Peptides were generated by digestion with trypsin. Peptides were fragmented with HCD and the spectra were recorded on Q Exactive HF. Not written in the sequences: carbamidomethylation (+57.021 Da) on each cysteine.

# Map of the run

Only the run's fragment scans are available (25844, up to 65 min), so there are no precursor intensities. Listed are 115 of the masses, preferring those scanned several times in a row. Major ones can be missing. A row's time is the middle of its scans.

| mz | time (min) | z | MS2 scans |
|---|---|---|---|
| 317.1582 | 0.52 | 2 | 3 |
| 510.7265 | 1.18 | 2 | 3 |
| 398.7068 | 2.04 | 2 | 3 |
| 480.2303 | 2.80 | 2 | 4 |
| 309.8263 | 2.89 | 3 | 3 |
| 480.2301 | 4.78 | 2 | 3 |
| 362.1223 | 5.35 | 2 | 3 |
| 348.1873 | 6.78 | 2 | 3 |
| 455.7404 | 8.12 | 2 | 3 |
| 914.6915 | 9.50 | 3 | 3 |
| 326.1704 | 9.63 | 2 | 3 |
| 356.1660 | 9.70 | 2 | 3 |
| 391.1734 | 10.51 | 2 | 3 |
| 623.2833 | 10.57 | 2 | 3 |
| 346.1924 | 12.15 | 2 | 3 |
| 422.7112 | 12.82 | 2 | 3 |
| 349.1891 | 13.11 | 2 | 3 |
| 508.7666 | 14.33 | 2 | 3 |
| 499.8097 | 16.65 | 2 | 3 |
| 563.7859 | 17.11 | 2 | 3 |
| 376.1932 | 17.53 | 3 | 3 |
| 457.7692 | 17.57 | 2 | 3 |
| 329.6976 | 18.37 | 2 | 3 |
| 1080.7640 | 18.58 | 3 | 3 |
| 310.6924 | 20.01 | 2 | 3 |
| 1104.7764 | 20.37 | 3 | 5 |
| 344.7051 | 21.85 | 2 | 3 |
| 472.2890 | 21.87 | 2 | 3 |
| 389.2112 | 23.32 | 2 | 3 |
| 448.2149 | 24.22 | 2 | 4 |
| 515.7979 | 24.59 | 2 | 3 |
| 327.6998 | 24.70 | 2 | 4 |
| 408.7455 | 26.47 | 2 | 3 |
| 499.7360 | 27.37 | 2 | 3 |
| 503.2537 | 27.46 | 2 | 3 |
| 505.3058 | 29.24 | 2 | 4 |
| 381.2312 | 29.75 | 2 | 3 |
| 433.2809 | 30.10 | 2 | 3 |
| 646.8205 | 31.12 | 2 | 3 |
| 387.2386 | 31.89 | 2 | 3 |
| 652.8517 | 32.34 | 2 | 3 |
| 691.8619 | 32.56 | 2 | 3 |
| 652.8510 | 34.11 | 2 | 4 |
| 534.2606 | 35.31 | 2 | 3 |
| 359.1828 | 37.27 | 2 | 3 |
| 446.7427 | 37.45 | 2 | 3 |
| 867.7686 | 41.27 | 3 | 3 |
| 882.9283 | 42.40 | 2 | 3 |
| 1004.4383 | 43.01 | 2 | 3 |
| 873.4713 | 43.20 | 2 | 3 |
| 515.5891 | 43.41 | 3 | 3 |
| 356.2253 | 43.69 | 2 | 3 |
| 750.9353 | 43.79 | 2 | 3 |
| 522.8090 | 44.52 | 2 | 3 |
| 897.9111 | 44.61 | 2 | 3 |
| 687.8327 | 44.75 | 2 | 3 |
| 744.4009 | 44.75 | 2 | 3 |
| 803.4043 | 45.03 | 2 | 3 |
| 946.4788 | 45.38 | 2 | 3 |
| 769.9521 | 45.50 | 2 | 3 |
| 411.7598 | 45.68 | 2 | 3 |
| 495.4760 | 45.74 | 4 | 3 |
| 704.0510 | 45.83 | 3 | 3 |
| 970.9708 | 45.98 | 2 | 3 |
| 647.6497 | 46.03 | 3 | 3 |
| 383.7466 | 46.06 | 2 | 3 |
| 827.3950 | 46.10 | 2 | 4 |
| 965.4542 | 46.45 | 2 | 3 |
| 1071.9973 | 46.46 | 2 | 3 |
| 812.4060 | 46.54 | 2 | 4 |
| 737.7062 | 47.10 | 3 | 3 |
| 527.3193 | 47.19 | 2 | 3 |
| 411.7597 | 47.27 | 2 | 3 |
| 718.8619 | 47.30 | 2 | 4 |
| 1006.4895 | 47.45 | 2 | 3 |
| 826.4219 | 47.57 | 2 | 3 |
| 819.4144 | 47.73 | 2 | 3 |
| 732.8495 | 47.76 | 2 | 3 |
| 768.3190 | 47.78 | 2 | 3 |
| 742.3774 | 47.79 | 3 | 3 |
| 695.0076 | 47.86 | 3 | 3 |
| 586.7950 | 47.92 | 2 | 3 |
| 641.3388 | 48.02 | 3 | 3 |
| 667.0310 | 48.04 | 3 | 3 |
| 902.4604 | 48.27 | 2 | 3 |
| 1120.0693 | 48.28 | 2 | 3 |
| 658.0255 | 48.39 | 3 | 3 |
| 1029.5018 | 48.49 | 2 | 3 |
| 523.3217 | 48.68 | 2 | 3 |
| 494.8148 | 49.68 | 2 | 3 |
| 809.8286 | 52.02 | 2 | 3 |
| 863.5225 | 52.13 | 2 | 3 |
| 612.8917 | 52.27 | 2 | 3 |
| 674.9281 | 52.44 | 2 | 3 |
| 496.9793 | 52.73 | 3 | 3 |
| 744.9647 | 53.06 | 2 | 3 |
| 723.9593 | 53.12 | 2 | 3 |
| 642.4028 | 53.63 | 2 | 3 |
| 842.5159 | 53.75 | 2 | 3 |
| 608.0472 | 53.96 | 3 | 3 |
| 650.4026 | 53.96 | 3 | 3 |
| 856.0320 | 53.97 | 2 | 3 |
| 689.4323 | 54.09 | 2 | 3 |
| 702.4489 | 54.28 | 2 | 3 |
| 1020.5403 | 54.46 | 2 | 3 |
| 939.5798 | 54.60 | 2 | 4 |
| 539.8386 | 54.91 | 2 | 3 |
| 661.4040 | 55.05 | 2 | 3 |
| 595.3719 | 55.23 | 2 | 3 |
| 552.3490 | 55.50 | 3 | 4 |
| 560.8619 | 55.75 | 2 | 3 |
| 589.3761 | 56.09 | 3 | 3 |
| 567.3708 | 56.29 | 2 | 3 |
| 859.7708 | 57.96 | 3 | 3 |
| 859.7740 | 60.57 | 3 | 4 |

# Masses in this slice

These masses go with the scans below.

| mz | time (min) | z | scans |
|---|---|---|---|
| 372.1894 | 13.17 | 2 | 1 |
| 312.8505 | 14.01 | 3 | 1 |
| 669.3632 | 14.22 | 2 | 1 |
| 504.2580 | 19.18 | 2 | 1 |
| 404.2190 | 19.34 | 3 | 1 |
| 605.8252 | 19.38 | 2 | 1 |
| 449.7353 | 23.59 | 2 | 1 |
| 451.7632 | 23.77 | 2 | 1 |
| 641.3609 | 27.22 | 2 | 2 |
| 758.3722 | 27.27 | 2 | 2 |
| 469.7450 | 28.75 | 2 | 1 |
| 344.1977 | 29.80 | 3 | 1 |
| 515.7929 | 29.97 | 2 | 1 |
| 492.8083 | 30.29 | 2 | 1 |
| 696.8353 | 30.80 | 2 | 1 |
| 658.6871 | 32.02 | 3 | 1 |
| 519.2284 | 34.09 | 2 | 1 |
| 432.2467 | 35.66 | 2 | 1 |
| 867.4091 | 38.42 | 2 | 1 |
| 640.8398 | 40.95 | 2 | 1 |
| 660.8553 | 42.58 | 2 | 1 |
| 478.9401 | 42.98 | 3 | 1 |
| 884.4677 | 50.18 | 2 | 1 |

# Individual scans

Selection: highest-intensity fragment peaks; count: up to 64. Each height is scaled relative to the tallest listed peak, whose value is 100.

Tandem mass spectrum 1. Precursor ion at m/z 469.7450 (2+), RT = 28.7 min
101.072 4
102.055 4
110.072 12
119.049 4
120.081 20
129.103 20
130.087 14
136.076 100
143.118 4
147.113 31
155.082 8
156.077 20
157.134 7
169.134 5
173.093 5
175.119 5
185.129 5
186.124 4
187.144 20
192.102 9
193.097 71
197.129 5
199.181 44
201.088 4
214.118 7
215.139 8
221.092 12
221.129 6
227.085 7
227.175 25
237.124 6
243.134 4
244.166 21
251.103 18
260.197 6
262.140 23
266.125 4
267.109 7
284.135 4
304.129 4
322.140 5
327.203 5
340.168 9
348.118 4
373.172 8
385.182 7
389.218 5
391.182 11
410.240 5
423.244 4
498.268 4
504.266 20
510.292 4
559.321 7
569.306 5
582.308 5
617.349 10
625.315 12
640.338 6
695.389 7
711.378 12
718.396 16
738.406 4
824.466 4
Possible sequences: {"GYTILEDK": 0.99}
Annotation: 147.11 [y1] | 262.14 [y2] | 391.18 [y3] | 504.27 [y4] | 617.35 [y5] | 718.40 [y6] | 221.09 [b2] | 322.14 [b3] | 129.10 [y1-H2O] | 130.09 [y1-NH3] | 373.17 [y3-H2O] | 304.13 [b3-H2O] | 193.10 [a2] | 187.14 [int(TI-CO)] | 197.13 [int(TI-H2O)] | 199.18 [int(IL-CO)] | 215.14 [int(TI)] | 227.18 [int(IL)] | 243.13 [int(LE)] | 102.06 [imm(E)] | 136.08 [imm(Y)]

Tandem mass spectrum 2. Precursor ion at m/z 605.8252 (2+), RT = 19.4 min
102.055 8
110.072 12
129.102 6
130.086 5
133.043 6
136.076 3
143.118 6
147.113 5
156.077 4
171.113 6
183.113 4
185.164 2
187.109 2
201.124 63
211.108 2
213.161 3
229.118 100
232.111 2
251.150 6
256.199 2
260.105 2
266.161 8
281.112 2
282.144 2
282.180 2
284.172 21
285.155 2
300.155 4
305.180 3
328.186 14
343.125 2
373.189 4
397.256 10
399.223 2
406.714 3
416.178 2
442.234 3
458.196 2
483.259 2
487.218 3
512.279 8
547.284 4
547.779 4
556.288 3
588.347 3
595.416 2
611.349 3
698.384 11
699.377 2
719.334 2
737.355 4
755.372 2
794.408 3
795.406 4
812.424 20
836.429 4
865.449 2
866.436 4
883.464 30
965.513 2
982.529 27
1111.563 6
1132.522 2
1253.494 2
Possible sequences: {"VEVANSVDLHK": 0.99}
Annotation: 147.11 [y1] | 284.17 [y2] | 397.26 [y3] | 512.28 [y4] | 611.35 [y5] | 698.38 [y6] | 812.42 [y7] | 406.71 [y7^2] | 883.46 [y8] | 442.23 [y8^2] | 982.53 [y9] | 1111.56 [y10] | 556.29 [y10^2] | 229.12 [b2] | 328.19 [b3] | 399.22 [b4] | 129.10 [y1-H2O] | 130.09 [y1-NH3] | 266.16 [y2-H2O] | 794.41 [y7-H2O] | 795.41 [y7-NH3] | 865.45 [y8-H2O] | 866.44 [y8-NH3] | 965.51 [y9-NH3] | 483.26 [y9-NH3^2] | 547.28 [y10-H2O^2] | 547.78 [y10-NH3^2] | 211.11 [b2-H2O] | 201.12 [a2] | 143.12 [int(VA-CO)] | 171.11 [int(VA)] | 187.11 [int(SV)] | 251.15 [int(LH)] | 282.14 [int(EVA-H2O)] | 285.16 [int(VAN)] | 300.16 [int(EVA)] | 416.18 [int(NSVD)] | 102.06 [imm(E)] | 110.07 [imm(H)]

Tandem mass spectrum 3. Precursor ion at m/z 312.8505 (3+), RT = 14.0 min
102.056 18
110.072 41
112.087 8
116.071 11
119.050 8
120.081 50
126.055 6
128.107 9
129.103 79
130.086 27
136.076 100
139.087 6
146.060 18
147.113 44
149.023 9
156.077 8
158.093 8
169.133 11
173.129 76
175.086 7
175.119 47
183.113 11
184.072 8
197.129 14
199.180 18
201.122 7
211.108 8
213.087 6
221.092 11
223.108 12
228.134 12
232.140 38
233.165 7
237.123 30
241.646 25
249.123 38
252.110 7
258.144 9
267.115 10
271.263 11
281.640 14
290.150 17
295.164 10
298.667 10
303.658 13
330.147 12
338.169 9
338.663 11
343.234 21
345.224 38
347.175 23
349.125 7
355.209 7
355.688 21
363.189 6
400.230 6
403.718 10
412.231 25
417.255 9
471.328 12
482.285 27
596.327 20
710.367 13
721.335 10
Possible sequences: {"ILNNHIGR": 0.99}
Annotation: 175.12 [y1] | 232.14 [y2] | 345.22 [y3] | 482.29 [y4] | 241.65 [y4^2] | 596.33 [y5] | 298.67 [y5^2] | 710.37 [y6] | 355.69 [y6^2] | 412.23 [y7^2] | 158.09 [y1-NH3] | 347.18 [y6-NH3^2] | 403.72 [y7-NH3^2] | 199.18 [a2] | 110.07 [imm(H)] | 112.09 [imm(R-NH3)]

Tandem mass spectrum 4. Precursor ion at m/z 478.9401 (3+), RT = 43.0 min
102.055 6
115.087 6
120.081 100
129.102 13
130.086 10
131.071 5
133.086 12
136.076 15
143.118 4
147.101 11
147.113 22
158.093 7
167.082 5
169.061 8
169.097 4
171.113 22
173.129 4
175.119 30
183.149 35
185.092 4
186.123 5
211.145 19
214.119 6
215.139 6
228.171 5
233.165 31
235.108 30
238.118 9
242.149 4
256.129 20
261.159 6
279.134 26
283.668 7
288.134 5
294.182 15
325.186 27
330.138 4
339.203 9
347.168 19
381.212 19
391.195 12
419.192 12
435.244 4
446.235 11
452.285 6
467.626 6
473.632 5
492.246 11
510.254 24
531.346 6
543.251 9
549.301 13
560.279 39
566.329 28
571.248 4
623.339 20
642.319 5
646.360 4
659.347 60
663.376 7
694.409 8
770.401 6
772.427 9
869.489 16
Possible sequences: {"IGAPLNPIVNVGDR": 0.99}
Annotation: 175.12 [y1] | 347.17 [y3] | 446.24 [y4] | 560.28 [y5] | 659.35 [y6] | 772.43 [y7] | 869.49 [y8] | 435.24 [y8^2] | 171.11 [b2] | 242.15 [b3] | 339.20 [b4] | 452.29 [b5] | 566.33 [b6] | 663.38 [b7] | 158.09 [y1-NH3] | 330.14 [y3-NH3] | 543.25 [y5-NH3] | 642.32 [y6-NH3] | 549.30 [b6-NH3] | 646.36 [b7-NH3] | 143.12 [a2] | 325.19 [int(PLN)]

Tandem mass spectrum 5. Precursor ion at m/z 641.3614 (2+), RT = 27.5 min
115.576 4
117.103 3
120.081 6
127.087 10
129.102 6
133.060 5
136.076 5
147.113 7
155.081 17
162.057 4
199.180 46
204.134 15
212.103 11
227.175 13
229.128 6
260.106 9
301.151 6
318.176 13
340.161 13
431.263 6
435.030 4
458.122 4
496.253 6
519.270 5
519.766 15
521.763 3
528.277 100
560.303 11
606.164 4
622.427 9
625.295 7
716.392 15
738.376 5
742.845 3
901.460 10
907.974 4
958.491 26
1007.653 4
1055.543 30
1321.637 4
Possible sequences: {"LIPGGQGVEINGK": 0.99}
Annotation: 147.11 [y1] | 204.13 [y2] | 318.18 [y3] | 431.26 [y4] | 560.30 [y5] | 716.39 [y7] | 958.49 [y10] | 1055.54 [y11] | 528.28 [y11^2] | 227.18 [b2] | 129.10 [y1-H2O] | 301.15 [y3-NH3] | 519.27 [y11-H2O^2] | 519.77 [y11-NH3^2] | 199.18 [a2] | 127.09 [int(PG-CO)] | 155.08 [int(PG)] | 212.10 [int(PGG)] | 340.16 [int(PGGQ)] | 496.25 [int(PGGQGV)]

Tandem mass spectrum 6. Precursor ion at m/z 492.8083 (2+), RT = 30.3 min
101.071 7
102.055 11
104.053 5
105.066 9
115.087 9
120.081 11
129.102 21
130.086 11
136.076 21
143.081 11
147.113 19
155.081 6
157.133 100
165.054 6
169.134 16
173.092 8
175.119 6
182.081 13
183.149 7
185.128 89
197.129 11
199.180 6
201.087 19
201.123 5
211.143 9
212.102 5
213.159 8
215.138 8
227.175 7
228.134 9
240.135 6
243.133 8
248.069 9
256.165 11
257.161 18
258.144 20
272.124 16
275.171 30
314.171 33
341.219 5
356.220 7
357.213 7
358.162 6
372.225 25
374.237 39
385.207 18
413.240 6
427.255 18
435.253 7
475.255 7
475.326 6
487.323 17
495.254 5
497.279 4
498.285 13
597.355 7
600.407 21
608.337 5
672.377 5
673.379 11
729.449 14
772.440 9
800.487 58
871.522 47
Possible sequences: {"IAAEILVQK": 0.99}
Annotation: 147.11 [y1] | 275.17 [y2] | 374.24 [y3] | 487.32 [y4] | 600.41 [y5] | 729.45 [y6] | 800.49 [y7] | 871.52 [y8] | 185.13 [b2] | 256.17 [b3] | 385.21 [b4] | 129.10 [y1-H2O] | 130.09 [y1-NH3] | 257.16 [y2-H2O] | 258.14 [y2-NH3] | 357.21 [y3-NH3] | 356.22 [y6-H2O^2] | 427.26 [y8-H2O^2] | 157.13 [a2] | 115.09 [int(AA-CO)] | 143.08 [int(AA)] | 173.09 [int(AE-CO)] | 199.18 [int(IL-CO)] | 201.09 [int(AE)] | 213.16 [int(LV)] | 215.14 [int(EI-CO)] | 227.18 [int(IL)] | 228.13 [int(VQ)] | 243.13 [int(EI)] | 272.12 [int(AAE)] | 314.17 [int(AEI)] | 341.22 [int(LVQ)] | 101.07 [imm(Q)] | 102.06 [imm(E)]

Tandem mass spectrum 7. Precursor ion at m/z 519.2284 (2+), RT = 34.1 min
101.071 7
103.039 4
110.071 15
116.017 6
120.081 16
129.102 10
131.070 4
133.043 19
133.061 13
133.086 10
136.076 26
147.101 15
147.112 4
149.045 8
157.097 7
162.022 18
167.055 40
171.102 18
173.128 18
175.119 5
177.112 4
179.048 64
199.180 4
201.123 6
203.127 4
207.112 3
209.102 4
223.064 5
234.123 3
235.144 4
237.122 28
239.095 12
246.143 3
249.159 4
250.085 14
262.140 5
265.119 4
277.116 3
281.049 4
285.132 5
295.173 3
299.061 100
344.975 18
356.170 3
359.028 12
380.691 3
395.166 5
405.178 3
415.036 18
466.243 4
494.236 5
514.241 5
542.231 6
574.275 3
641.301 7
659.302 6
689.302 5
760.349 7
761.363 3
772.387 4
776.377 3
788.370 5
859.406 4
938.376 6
Possible sequences: {"VGEAHFFAC": 0.99}
Annotation: 179.05 [y1] | 250.09 [y2] | 938.38 [y8] | 157.10 [b2] | 494.24 [b5] | 641.30 [b6] | 788.37 [b7] | 859.41 [b8] | 129.10 [a2] | 466.24 [a5] | 356.17 [int(AHF)] | 395.17 [int(GEAH)] | 110.07 [imm(H)] | 120.08 [imm(F)] | 133.04 [imm(C(cam))]

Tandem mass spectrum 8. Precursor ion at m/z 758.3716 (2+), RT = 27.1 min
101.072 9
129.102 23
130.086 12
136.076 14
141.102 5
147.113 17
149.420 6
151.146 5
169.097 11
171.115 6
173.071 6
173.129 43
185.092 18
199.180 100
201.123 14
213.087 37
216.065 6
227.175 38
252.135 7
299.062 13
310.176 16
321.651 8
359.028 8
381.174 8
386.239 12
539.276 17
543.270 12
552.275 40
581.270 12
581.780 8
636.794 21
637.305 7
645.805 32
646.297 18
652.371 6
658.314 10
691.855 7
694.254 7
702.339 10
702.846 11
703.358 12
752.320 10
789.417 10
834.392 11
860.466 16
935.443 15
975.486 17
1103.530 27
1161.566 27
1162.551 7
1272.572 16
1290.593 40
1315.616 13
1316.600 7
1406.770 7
Possible sequences: {"TVPDPATMTDTPAAK": 0.99}
Annotation: 147.11 [y1] | 386.24 [y4] | 703.36 [y7] | 834.39 [y8] | 935.44 [y9] | 1103.53 [y11] | 552.28 [y11^2] | 1315.62 [y13] | 658.31 [y13^2] | 201.12 [b2] | 129.10 [y1-H2O] | 130.09 [y1-NH3] | 543.27 [y11-H2O^2] | 173.13 [a2] | 381.17 [int(PDPA)]

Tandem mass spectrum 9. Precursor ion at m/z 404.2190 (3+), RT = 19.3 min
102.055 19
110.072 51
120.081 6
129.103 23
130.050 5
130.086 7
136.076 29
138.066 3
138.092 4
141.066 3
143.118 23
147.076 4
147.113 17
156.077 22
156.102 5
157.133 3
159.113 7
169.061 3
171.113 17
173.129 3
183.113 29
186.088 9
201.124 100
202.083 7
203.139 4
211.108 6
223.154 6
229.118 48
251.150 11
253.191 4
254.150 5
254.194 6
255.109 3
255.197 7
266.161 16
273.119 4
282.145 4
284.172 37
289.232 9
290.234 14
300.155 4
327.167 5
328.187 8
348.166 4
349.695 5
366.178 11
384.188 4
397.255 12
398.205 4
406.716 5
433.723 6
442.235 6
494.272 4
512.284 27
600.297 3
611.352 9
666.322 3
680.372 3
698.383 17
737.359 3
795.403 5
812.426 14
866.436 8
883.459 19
The same neutral mass as scan 2, at another charge and at about the same time. The peaks in common include scan 2's y3, y4, y5, y6, y7, y7^2, y8 and y8^2.
Possible sequences: {"VEVANSVDLHK": 0.99}
Annotation: 147.11 [y1] | 284.17 [y2] | 397.26 [y3] | 512.28 [y4] | 611.35 [y5] | 698.38 [y6] | 349.70 [y6^2] | 812.43 [y7] | 406.72 [y7^2] | 883.46 [y8] | 442.24 [y8^2] | 229.12 [b2] | 328.19 [b3] | 600.30 [b6] | 129.10 [y1-H2O] | 130.09 [y1-NH3] | 266.16 [y2-H2O] | 494.27 [y4-H2O] | 680.37 [y6-H2O] | 795.40 [y7-NH3] | 398.21 [y7-NH3^2] | 866.44 [y8-NH3] | 433.72 [y8-NH3^2] | 211.11 [b2-H2O] | 201.12 [a2] | 143.12 [int(VA-CO)] | 171.11 [int(VA)] | 186.09 [int(AN)] | 202.08 [int(NS)] | 223.15 [int(LH-CO)] | 251.15 [int(LH)] | 255.11 [int(ANS-H2O)] | 273.12 [int(ANS)] | 282.15 [int(EVA-H2O)] | 300.16 [int(EVA)] | 366.18 [int(DLH)] | 102.06 [imm(E)] | 110.07 [imm(H)]

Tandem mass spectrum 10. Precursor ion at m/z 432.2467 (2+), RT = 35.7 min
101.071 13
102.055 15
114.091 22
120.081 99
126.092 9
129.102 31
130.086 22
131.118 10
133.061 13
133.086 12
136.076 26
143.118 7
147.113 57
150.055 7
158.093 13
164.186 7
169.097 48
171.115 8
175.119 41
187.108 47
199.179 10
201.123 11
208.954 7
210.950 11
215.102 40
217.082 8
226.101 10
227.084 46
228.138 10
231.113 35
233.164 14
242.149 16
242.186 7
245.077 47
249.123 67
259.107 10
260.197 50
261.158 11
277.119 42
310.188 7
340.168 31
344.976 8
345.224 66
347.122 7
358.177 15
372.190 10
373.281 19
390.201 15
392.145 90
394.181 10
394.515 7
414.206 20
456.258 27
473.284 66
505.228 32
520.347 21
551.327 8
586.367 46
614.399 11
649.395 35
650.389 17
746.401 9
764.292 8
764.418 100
Possible sequences: {"VDEFLIK": 0.98}
Annotation: 147.11 [y1] | 260.20 [y2] | 373.28 [y3] | 520.35 [y4] | 649.40 [y5] | 764.42 [y6] | 215.10 [b2] | 129.10 [y1-H2O] | 130.09 [y1-NH3] | 242.19 [y2-H2O] | 746.40 [y6-H2O] | 187.11 [a2] | 372.19 [int(EFL-H2O)] | 390.20 [int(EFL)] | 392.15 [int(DEF)] | 505.23 [int(DEFL)] | 102.06 [imm(E)] | 120.08 [imm(F)]

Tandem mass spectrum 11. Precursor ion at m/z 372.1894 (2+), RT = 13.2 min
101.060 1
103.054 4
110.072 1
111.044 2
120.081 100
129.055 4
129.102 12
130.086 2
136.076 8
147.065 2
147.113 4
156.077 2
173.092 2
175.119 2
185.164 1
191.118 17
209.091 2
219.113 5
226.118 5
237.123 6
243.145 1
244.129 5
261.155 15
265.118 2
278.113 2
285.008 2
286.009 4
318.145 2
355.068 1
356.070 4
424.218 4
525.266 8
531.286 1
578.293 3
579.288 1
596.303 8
Possible sequences: {"AFTYGGK": 0.85, "FATYGGK": 0.05}
Annotation (first sequence): 147.11 [y1] | 261.16 [y3] | 424.22 [y4] | 525.27 [y5] | 219.11 [b2] | 129.10 [y1-H2O] | 130.09 [y1-NH3] | 243.15 [y3-H2O] | 244.13 [y3-NH3] | 191.12 [a2] | 237.12 [int(TY-CO)] | 265.12 [int(TY)] | 278.11 [int(YGG)] | 120.08 [imm(F)] | 136.08 [imm(Y)]

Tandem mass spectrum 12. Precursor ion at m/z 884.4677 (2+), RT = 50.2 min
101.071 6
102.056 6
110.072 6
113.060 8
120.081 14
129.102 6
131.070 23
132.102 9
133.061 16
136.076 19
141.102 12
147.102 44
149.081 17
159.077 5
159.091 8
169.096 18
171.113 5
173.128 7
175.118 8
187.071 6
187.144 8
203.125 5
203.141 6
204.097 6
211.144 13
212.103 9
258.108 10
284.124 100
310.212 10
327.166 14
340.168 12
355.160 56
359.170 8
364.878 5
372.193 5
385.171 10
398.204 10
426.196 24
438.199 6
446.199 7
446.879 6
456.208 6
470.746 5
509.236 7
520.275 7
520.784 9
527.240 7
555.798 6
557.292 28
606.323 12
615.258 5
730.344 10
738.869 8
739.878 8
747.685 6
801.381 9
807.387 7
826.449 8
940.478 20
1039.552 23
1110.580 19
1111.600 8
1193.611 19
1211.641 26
Possible sequences: {"LPVPNFSAGGVATPADAAL": 0.99}
Annotation: 132.10 [y1] | 203.14 [y2] | 557.29 [y6] | 211.14 [b2] | 310.21 [b3] | 826.45 [b8] | 940.48 [b10] | 1039.55 [b11] | 1110.58 [b12] | 1211.64 [b13] | 1193.61 [b13-H2O] | 258.11 [int(ADA)] | 284.12 [int(PAD)] | 355.16 [int(PADA)] | 359.17 [int(PNF)] | 385.17 [int(TPAD)] | 426.20 [int(PADAA)] | 120.08 [imm(F)]

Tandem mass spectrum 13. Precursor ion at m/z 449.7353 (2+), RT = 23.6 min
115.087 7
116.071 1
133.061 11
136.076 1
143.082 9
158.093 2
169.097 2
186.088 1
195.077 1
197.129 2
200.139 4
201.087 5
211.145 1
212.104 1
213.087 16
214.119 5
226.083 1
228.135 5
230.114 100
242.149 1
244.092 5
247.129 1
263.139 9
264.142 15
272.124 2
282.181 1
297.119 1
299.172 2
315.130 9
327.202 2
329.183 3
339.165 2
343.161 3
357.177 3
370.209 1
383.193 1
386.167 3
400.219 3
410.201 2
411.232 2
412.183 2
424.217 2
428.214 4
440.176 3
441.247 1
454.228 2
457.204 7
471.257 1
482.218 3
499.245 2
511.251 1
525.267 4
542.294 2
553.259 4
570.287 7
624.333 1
Possible sequences: {"AAAENIVPN": 0.99}
Annotation: 133.06 [y1] | 230.11 [y2] | 329.18 [y3] | 143.08 [b2] | 214.12 [b3] | 343.16 [b4] | 457.20 [b5] | 570.29 [b6] | 212.10 [y2-H2O] | 213.09 [y2-NH3] | 440.18 [b5-NH3] | 553.26 [b6-NH3] | 115.09 [a2] | 542.29 [a6] | 197.13 [int(VP)] | 200.14 [int(NI-CO)] | 201.09 [int(AE)] | 226.08 [int(EN-H2O)] | 228.14 [int(NI)] | 244.09 [int(EN)] | 272.12 [int(AAE)] | 297.12 [int(AEN-H2O)] | 315.13 [int(AEN)] | 327.20 [int(NIV)] | 339.17 [int(ENI-H2O)] | 357.18 [int(ENI)] | 386.17 [int(AAEN)] | 428.21 [int(AENI)]

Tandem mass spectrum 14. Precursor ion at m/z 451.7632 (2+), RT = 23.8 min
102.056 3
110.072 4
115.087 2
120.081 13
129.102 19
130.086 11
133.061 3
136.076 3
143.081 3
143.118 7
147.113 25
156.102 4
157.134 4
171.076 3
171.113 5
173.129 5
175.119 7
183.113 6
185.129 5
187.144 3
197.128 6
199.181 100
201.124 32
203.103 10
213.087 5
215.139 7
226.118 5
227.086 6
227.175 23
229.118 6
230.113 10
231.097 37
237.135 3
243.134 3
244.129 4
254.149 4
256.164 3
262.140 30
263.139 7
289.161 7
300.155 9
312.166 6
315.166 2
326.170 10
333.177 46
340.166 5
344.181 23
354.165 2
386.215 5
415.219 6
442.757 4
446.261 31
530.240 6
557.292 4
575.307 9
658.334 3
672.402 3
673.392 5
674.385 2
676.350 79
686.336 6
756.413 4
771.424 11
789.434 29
Possible sequences: {"ILTEIADK": 0.99}
Annotation: 147.11 [y1] | 262.14 [y2] | 333.18 [y3] | 446.26 [y4] | 575.31 [y5] | 676.35 [y6] | 789.43 [y7] | 227.18 [b2] | 756.41 [b7] | 129.10 [y1-H2O] | 130.09 [y1-NH3] | 244.13 [y2-H2O] | 315.17 [y3-H2O] | 557.29 [y5-H2O] | 658.33 [y6-H2O] | 771.42 [y7-H2O] | 386.22 [y7-H2O^2] | 199.18 [a2] | 442.76 [parent-H2O^2] | 157.13 [int(IA-CO)] | 185.13 [int(IA)] | 187.14 [int(LT-CO)] | 197.13 [int(LT-H2O)] | 203.10 [int(TE-CO)] | 213.09 [int(TE-H2O)] | 215.14 [int(LT)] | 231.10 [int(TE)] | 243.13 [int(EI)] | 300.16 [int(IAD)] | 326.17 [int(LTE-H2O)] | 344.18 [int(LTE)] | 415.22 [int(TEIA)] | 102.06 [imm(E)]

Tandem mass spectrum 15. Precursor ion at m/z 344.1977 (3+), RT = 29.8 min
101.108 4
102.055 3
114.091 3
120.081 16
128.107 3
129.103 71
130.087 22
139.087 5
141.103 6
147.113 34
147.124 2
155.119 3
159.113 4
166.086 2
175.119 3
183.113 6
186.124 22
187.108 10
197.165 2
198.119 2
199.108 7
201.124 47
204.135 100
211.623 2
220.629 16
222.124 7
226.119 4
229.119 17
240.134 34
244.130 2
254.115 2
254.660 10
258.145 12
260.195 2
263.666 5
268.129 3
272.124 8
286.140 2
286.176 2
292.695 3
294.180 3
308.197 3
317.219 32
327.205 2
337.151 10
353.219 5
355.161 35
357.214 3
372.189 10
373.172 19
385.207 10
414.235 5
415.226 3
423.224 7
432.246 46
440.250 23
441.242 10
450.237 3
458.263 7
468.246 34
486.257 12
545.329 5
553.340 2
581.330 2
Possible sequences: {"EKDILDLGK": 0.99}
Annotation: 147.11 [y1] | 204.14 [y2] | 317.22 [y3] | 159.11 [y3^2] | 432.25 [y4] | 545.33 [y5] | 258.15 [b2] | 373.17 [b3] | 486.26 [b4] | 129.10 [y1-H2O] | 130.09 [y1-NH3] | 186.12 [y2-H2O] | 187.11 [y2-NH3] | 414.24 [y4-H2O] | 240.13 [b2-H2O] | 355.16 [b3-H2O] | 468.25 [b4-H2O] | 581.33 [b5-H2O] | 102.06 [a1] | 458.26 [a4] | 201.12 [int(DI-CO)] | 229.12 [int(DI)] | 244.13 [int(KD)] | 286.14 [int(DLG)] | 357.21 [int(KDI)] | 101.11 [imm(K)]

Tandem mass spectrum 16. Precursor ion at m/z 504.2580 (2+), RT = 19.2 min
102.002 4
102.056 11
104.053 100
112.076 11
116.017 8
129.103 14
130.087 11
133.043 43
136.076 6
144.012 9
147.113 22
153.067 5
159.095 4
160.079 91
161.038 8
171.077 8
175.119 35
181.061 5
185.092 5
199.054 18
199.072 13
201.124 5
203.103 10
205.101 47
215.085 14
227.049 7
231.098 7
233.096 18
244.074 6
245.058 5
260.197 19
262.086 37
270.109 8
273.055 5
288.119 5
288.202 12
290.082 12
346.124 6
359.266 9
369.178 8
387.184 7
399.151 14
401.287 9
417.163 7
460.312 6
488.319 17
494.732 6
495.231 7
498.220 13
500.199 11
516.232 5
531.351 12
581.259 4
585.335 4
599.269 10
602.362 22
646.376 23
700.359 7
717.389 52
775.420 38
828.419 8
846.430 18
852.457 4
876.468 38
Possible sequences: {"MTEDATVIK": 0.99}
Annotation: 147.11 [y1] | 260.20 [y2] | 359.27 [y3] | 460.31 [y4] | 531.35 [y5] | 646.38 [y6] | 775.42 [y7] | 876.47 [y8] | 233.10 [b2] | 129.10 [y1-H2O] | 130.09 [y1-NH3] | 215.09 [b2-H2O] | 205.10 [a2] | 270.11 [int(DAT-H2O)] | 288.12 [int(DAT)] | 346.12 [int(TED)] | 387.18 [int(DATV)] | 417.16 [int(TEDA)] | 102.06 [imm(E)] | 104.05 [imm(M)]

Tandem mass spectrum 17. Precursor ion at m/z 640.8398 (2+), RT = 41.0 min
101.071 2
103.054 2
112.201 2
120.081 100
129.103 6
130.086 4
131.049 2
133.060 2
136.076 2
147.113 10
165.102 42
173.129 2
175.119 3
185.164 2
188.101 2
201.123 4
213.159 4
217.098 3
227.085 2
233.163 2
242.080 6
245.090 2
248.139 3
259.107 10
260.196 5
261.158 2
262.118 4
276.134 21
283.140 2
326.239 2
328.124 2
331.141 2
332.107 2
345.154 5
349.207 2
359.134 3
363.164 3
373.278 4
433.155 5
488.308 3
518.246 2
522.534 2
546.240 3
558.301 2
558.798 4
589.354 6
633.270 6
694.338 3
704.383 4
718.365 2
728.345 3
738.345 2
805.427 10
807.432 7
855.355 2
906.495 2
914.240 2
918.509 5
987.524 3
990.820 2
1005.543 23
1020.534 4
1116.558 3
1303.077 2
Possible sequences: {"FQSLTDTDILK": 0.99}
Annotation: 147.11 [y1] | 260.20 [y2] | 373.28 [y3] | 488.31 [y4] | 589.35 [y5] | 704.38 [y6] | 805.43 [y7] | 918.51 [y8] | 1005.54 [y9] | 276.13 [b2] | 363.16 [b3] | 129.10 [y1-H2O] | 130.09 [y1-NH3] | 987.52 [y9-H2O] | 558.30 [y10-H2O^2] | 558.80 [y10-NH3^2] | 259.11 [b2-NH3] | 345.15 [b3-H2O] | 1116.56 [b10-H2O] | 248.14 [a2] | 173.13 [int(SL-CO)] | 201.12 [int(SL)] | 332.11 [int(DTD)] | 433.16 [int(TDTD)] | 101.07 [imm(Q)] | 120.08 [imm(F)]
Probable co-eluting peptide: FNGGVIMDVTTK, 2+, precursor 641.33. Ions: 262.12 [b2] | 349.21 [y3] | 694.34 [y6] | 807.43 [y7] | 906.50 [y8] | 1020.53 [y10]

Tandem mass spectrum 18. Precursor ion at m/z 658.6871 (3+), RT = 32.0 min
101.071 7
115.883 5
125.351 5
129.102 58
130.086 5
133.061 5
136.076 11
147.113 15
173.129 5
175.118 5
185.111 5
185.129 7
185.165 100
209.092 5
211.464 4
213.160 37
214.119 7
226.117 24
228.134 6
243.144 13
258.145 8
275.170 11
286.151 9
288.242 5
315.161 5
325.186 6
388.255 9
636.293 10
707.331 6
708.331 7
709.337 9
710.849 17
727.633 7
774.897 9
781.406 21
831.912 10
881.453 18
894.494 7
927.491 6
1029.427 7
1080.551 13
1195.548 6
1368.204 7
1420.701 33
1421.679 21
Possible sequences: {"VIVNKPGADGEIGYTELAK": 0.90}
Annotation: 147.11 [y1] | 781.41 [y7] | 1420.70 [y14] | 710.85 [y14^2] | 774.90 [y15^2] | 831.91 [y16^2] | 881.45 [y17^2] | 213.16 [b2] | 894.49 [b9] | 1080.55 [b11] | 129.10 [y1-H2O] | 130.09 [y1-NH3] | 185.17 [a2] | 185.13 [int(LA)] | 214.12 [int(VN)] | 226.12 [int(PGA)] | 243.14 [int(NK)] | 136.08 [imm(Y)]

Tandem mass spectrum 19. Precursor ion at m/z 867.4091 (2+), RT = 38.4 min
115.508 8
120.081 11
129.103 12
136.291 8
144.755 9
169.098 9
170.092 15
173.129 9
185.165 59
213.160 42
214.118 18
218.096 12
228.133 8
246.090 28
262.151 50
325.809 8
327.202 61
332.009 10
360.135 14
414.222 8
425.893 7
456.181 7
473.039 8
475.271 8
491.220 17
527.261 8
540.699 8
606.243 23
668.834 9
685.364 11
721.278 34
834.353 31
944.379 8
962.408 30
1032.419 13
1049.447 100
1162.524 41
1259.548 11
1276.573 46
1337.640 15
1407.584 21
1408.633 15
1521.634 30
Possible sequences: {"IVNMNLSQLDDNDSR": 0.99}
Annotation: 262.15 [y2] | 491.22 [y4] | 606.24 [y5] | 721.28 [y6] | 834.35 [y7] | 962.41 [y8] | 1049.45 [y9] | 1162.52 [y10] | 1276.57 [y11] | 1521.63 [y13] | 213.16 [b2] | 327.20 [b3] | 685.36 [b6] | 1032.42 [y9-NH3] | 1259.55 [y11-NH3] | 185.17 [a2] | 214.12 [int(VN)] | 218.10 [int(NM-CO)] | 228.13 [int(NL)] | 246.09 [int(NM)] | 360.14 [int(NMN)]

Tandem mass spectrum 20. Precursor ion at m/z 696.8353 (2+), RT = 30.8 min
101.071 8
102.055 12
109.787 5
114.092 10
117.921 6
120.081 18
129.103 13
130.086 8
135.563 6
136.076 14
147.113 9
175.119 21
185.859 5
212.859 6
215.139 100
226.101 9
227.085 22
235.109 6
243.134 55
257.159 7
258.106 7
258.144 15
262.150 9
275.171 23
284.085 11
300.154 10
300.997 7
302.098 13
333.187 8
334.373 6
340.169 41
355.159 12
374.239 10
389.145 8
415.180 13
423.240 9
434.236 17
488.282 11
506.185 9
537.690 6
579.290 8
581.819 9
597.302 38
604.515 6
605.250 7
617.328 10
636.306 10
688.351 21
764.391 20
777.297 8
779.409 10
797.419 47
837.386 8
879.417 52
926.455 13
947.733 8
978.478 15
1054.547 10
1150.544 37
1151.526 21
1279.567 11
Possible sequences: {"LEGDVDFENVQK": 0.99}
Annotation: 147.11 [y1] | 275.17 [y2] | 374.24 [y3] | 488.28 [y4] | 617.33 [y5] | 764.39 [y6] | 879.42 [y7] | 978.48 [y8] | 1150.54 [y10] | 1279.57 [y11] | 243.13 [b2] | 300.15 [b3] | 415.18 [b4] | 129.10 [y1-H2O] | 130.09 [y1-NH3] | 257.16 [y2-H2O] | 258.14 [y2-NH3] | 215.14 [a2] | 284.09 [int(EGD-H2O)] | 302.10 [int(EGD)] | 506.19 [int(DFEN)] | 101.07 [imm(Q)] | 102.06 [imm(E)] | 120.08 [imm(F)]

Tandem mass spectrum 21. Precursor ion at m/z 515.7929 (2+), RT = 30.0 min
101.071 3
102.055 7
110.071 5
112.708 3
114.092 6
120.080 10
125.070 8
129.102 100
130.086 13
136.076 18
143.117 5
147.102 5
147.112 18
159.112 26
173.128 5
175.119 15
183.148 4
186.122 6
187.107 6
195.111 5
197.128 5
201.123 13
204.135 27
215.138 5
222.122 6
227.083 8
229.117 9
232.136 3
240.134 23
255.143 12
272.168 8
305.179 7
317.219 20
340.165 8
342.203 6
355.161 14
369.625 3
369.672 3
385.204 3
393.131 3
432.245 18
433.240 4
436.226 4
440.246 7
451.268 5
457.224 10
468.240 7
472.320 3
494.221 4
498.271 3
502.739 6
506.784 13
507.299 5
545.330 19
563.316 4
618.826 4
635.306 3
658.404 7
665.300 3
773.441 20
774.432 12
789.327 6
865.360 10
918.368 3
The same neutral mass as scan 15, at another charge and at about the same time. Shared peaks include that scan's y1, y2, y3, y4 and y5.
Possible sequences: {"EKDILDLGK": 0.99}
Annotation: 147.11 [y1] | 204.14 [y2] | 317.22 [y3] | 432.25 [y4] | 545.33 [y5] | 773.44 [y7] | 451.27 [y8^2] | 129.10 [y1-H2O] | 130.09 [y1-NH3] | 186.12 [y2-H2O] | 187.11 [y2-NH3] | 240.13 [b2-H2O] | 355.16 [b3-H2O] | 468.24 [b4-H2O] | 102.06 [a1] | 506.78 [parent-H2O^2] | 342.20 [int(DIL)]

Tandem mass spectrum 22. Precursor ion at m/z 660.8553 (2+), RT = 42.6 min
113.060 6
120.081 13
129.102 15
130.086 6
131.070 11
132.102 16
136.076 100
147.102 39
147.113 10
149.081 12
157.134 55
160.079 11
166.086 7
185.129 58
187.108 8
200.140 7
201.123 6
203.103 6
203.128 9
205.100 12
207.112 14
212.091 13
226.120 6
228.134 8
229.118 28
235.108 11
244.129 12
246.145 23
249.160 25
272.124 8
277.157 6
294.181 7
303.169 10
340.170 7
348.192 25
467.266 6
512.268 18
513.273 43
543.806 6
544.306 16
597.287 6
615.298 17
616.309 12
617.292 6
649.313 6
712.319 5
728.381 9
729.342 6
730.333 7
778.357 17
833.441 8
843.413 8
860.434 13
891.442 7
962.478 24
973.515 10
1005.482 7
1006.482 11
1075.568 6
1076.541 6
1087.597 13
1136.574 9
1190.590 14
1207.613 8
Possible sequences: {"IAYIDKEEINL": 0.99}
Annotation: 132.10 [y1] | 246.15 [y2] | 860.43 [y7] | 973.52 [y8] | 1136.57 [y9] | 1207.61 [y10] | 185.13 [b2] | 348.19 [b3] | 833.44 [b7] | 962.48 [b8] | 1075.57 [b9] | 228.13 [y2-H2O] | 229.12 [y2-NH3] | 728.38 [y6-NH3] | 843.41 [y7-NH3] | 1190.59 [y10-NH3] | 157.13 [a2] | 207.11 [int(AY-CO)] | 235.11 [int(AY)] | 244.13 [int(DK)] | 249.16 [int(YI-CO)] | 277.16 [int(YI)] | 136.08 [imm(Y)]

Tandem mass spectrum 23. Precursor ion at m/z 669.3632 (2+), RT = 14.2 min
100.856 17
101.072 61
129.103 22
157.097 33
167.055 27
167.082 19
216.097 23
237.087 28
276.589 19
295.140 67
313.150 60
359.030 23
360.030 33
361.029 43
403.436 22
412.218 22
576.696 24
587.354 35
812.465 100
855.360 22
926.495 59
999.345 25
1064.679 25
Possible sequences: {"PSQVNPQGGVVQK": 0.90}
Annotation: 587.35 [y6] | 812.47 [y8] | 926.50 [y9] | 313.15 [b3] | 412.22 [b4] | 129.10 [y1-H2O] | 167.08 [b2-H2O] | 295.14 [b3-H2O] | 157.10 [a2] | 216.10 [int(SQ)] | 101.07 [imm(Q)]

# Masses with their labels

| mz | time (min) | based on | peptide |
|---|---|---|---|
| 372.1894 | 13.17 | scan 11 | AFTYGGK |
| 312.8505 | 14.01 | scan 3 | ILNNHIGR |
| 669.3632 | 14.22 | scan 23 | PSQVNPQGGVVQK |
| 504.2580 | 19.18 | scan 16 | MTEDATVIK |
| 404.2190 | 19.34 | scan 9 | VEVANSVDLHK |
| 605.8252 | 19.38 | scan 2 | VEVANSVDLHK |
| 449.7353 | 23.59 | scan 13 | AAAENIVPN |
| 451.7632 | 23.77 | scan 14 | ILTEIADK |
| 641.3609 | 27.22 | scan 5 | LIPGGQGVEINGK |
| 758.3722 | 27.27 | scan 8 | TVPDPATMTDTPAAK |
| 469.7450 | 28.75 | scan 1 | GYTILEDK |
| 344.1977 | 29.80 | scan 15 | EKDILDLGK |
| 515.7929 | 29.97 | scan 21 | EKDILDLGK |
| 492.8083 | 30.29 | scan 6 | IAAEILVQK |
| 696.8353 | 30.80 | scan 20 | LEGDVDFENVQK |
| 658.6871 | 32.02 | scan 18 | VIVNKPGADGEIGYTELAK |
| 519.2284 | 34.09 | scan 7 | VGEAHFFAC |
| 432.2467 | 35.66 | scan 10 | VDEFLIK |
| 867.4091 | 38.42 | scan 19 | IVNMNLSQLDDNDSR |
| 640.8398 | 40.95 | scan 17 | FQSLTDTDILK |
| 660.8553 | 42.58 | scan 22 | IAYIDKEEINL |
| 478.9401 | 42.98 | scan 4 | IGAPLNPIVNVGDR |
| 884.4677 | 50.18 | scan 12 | LPVPNFSAGGVATPADAAL |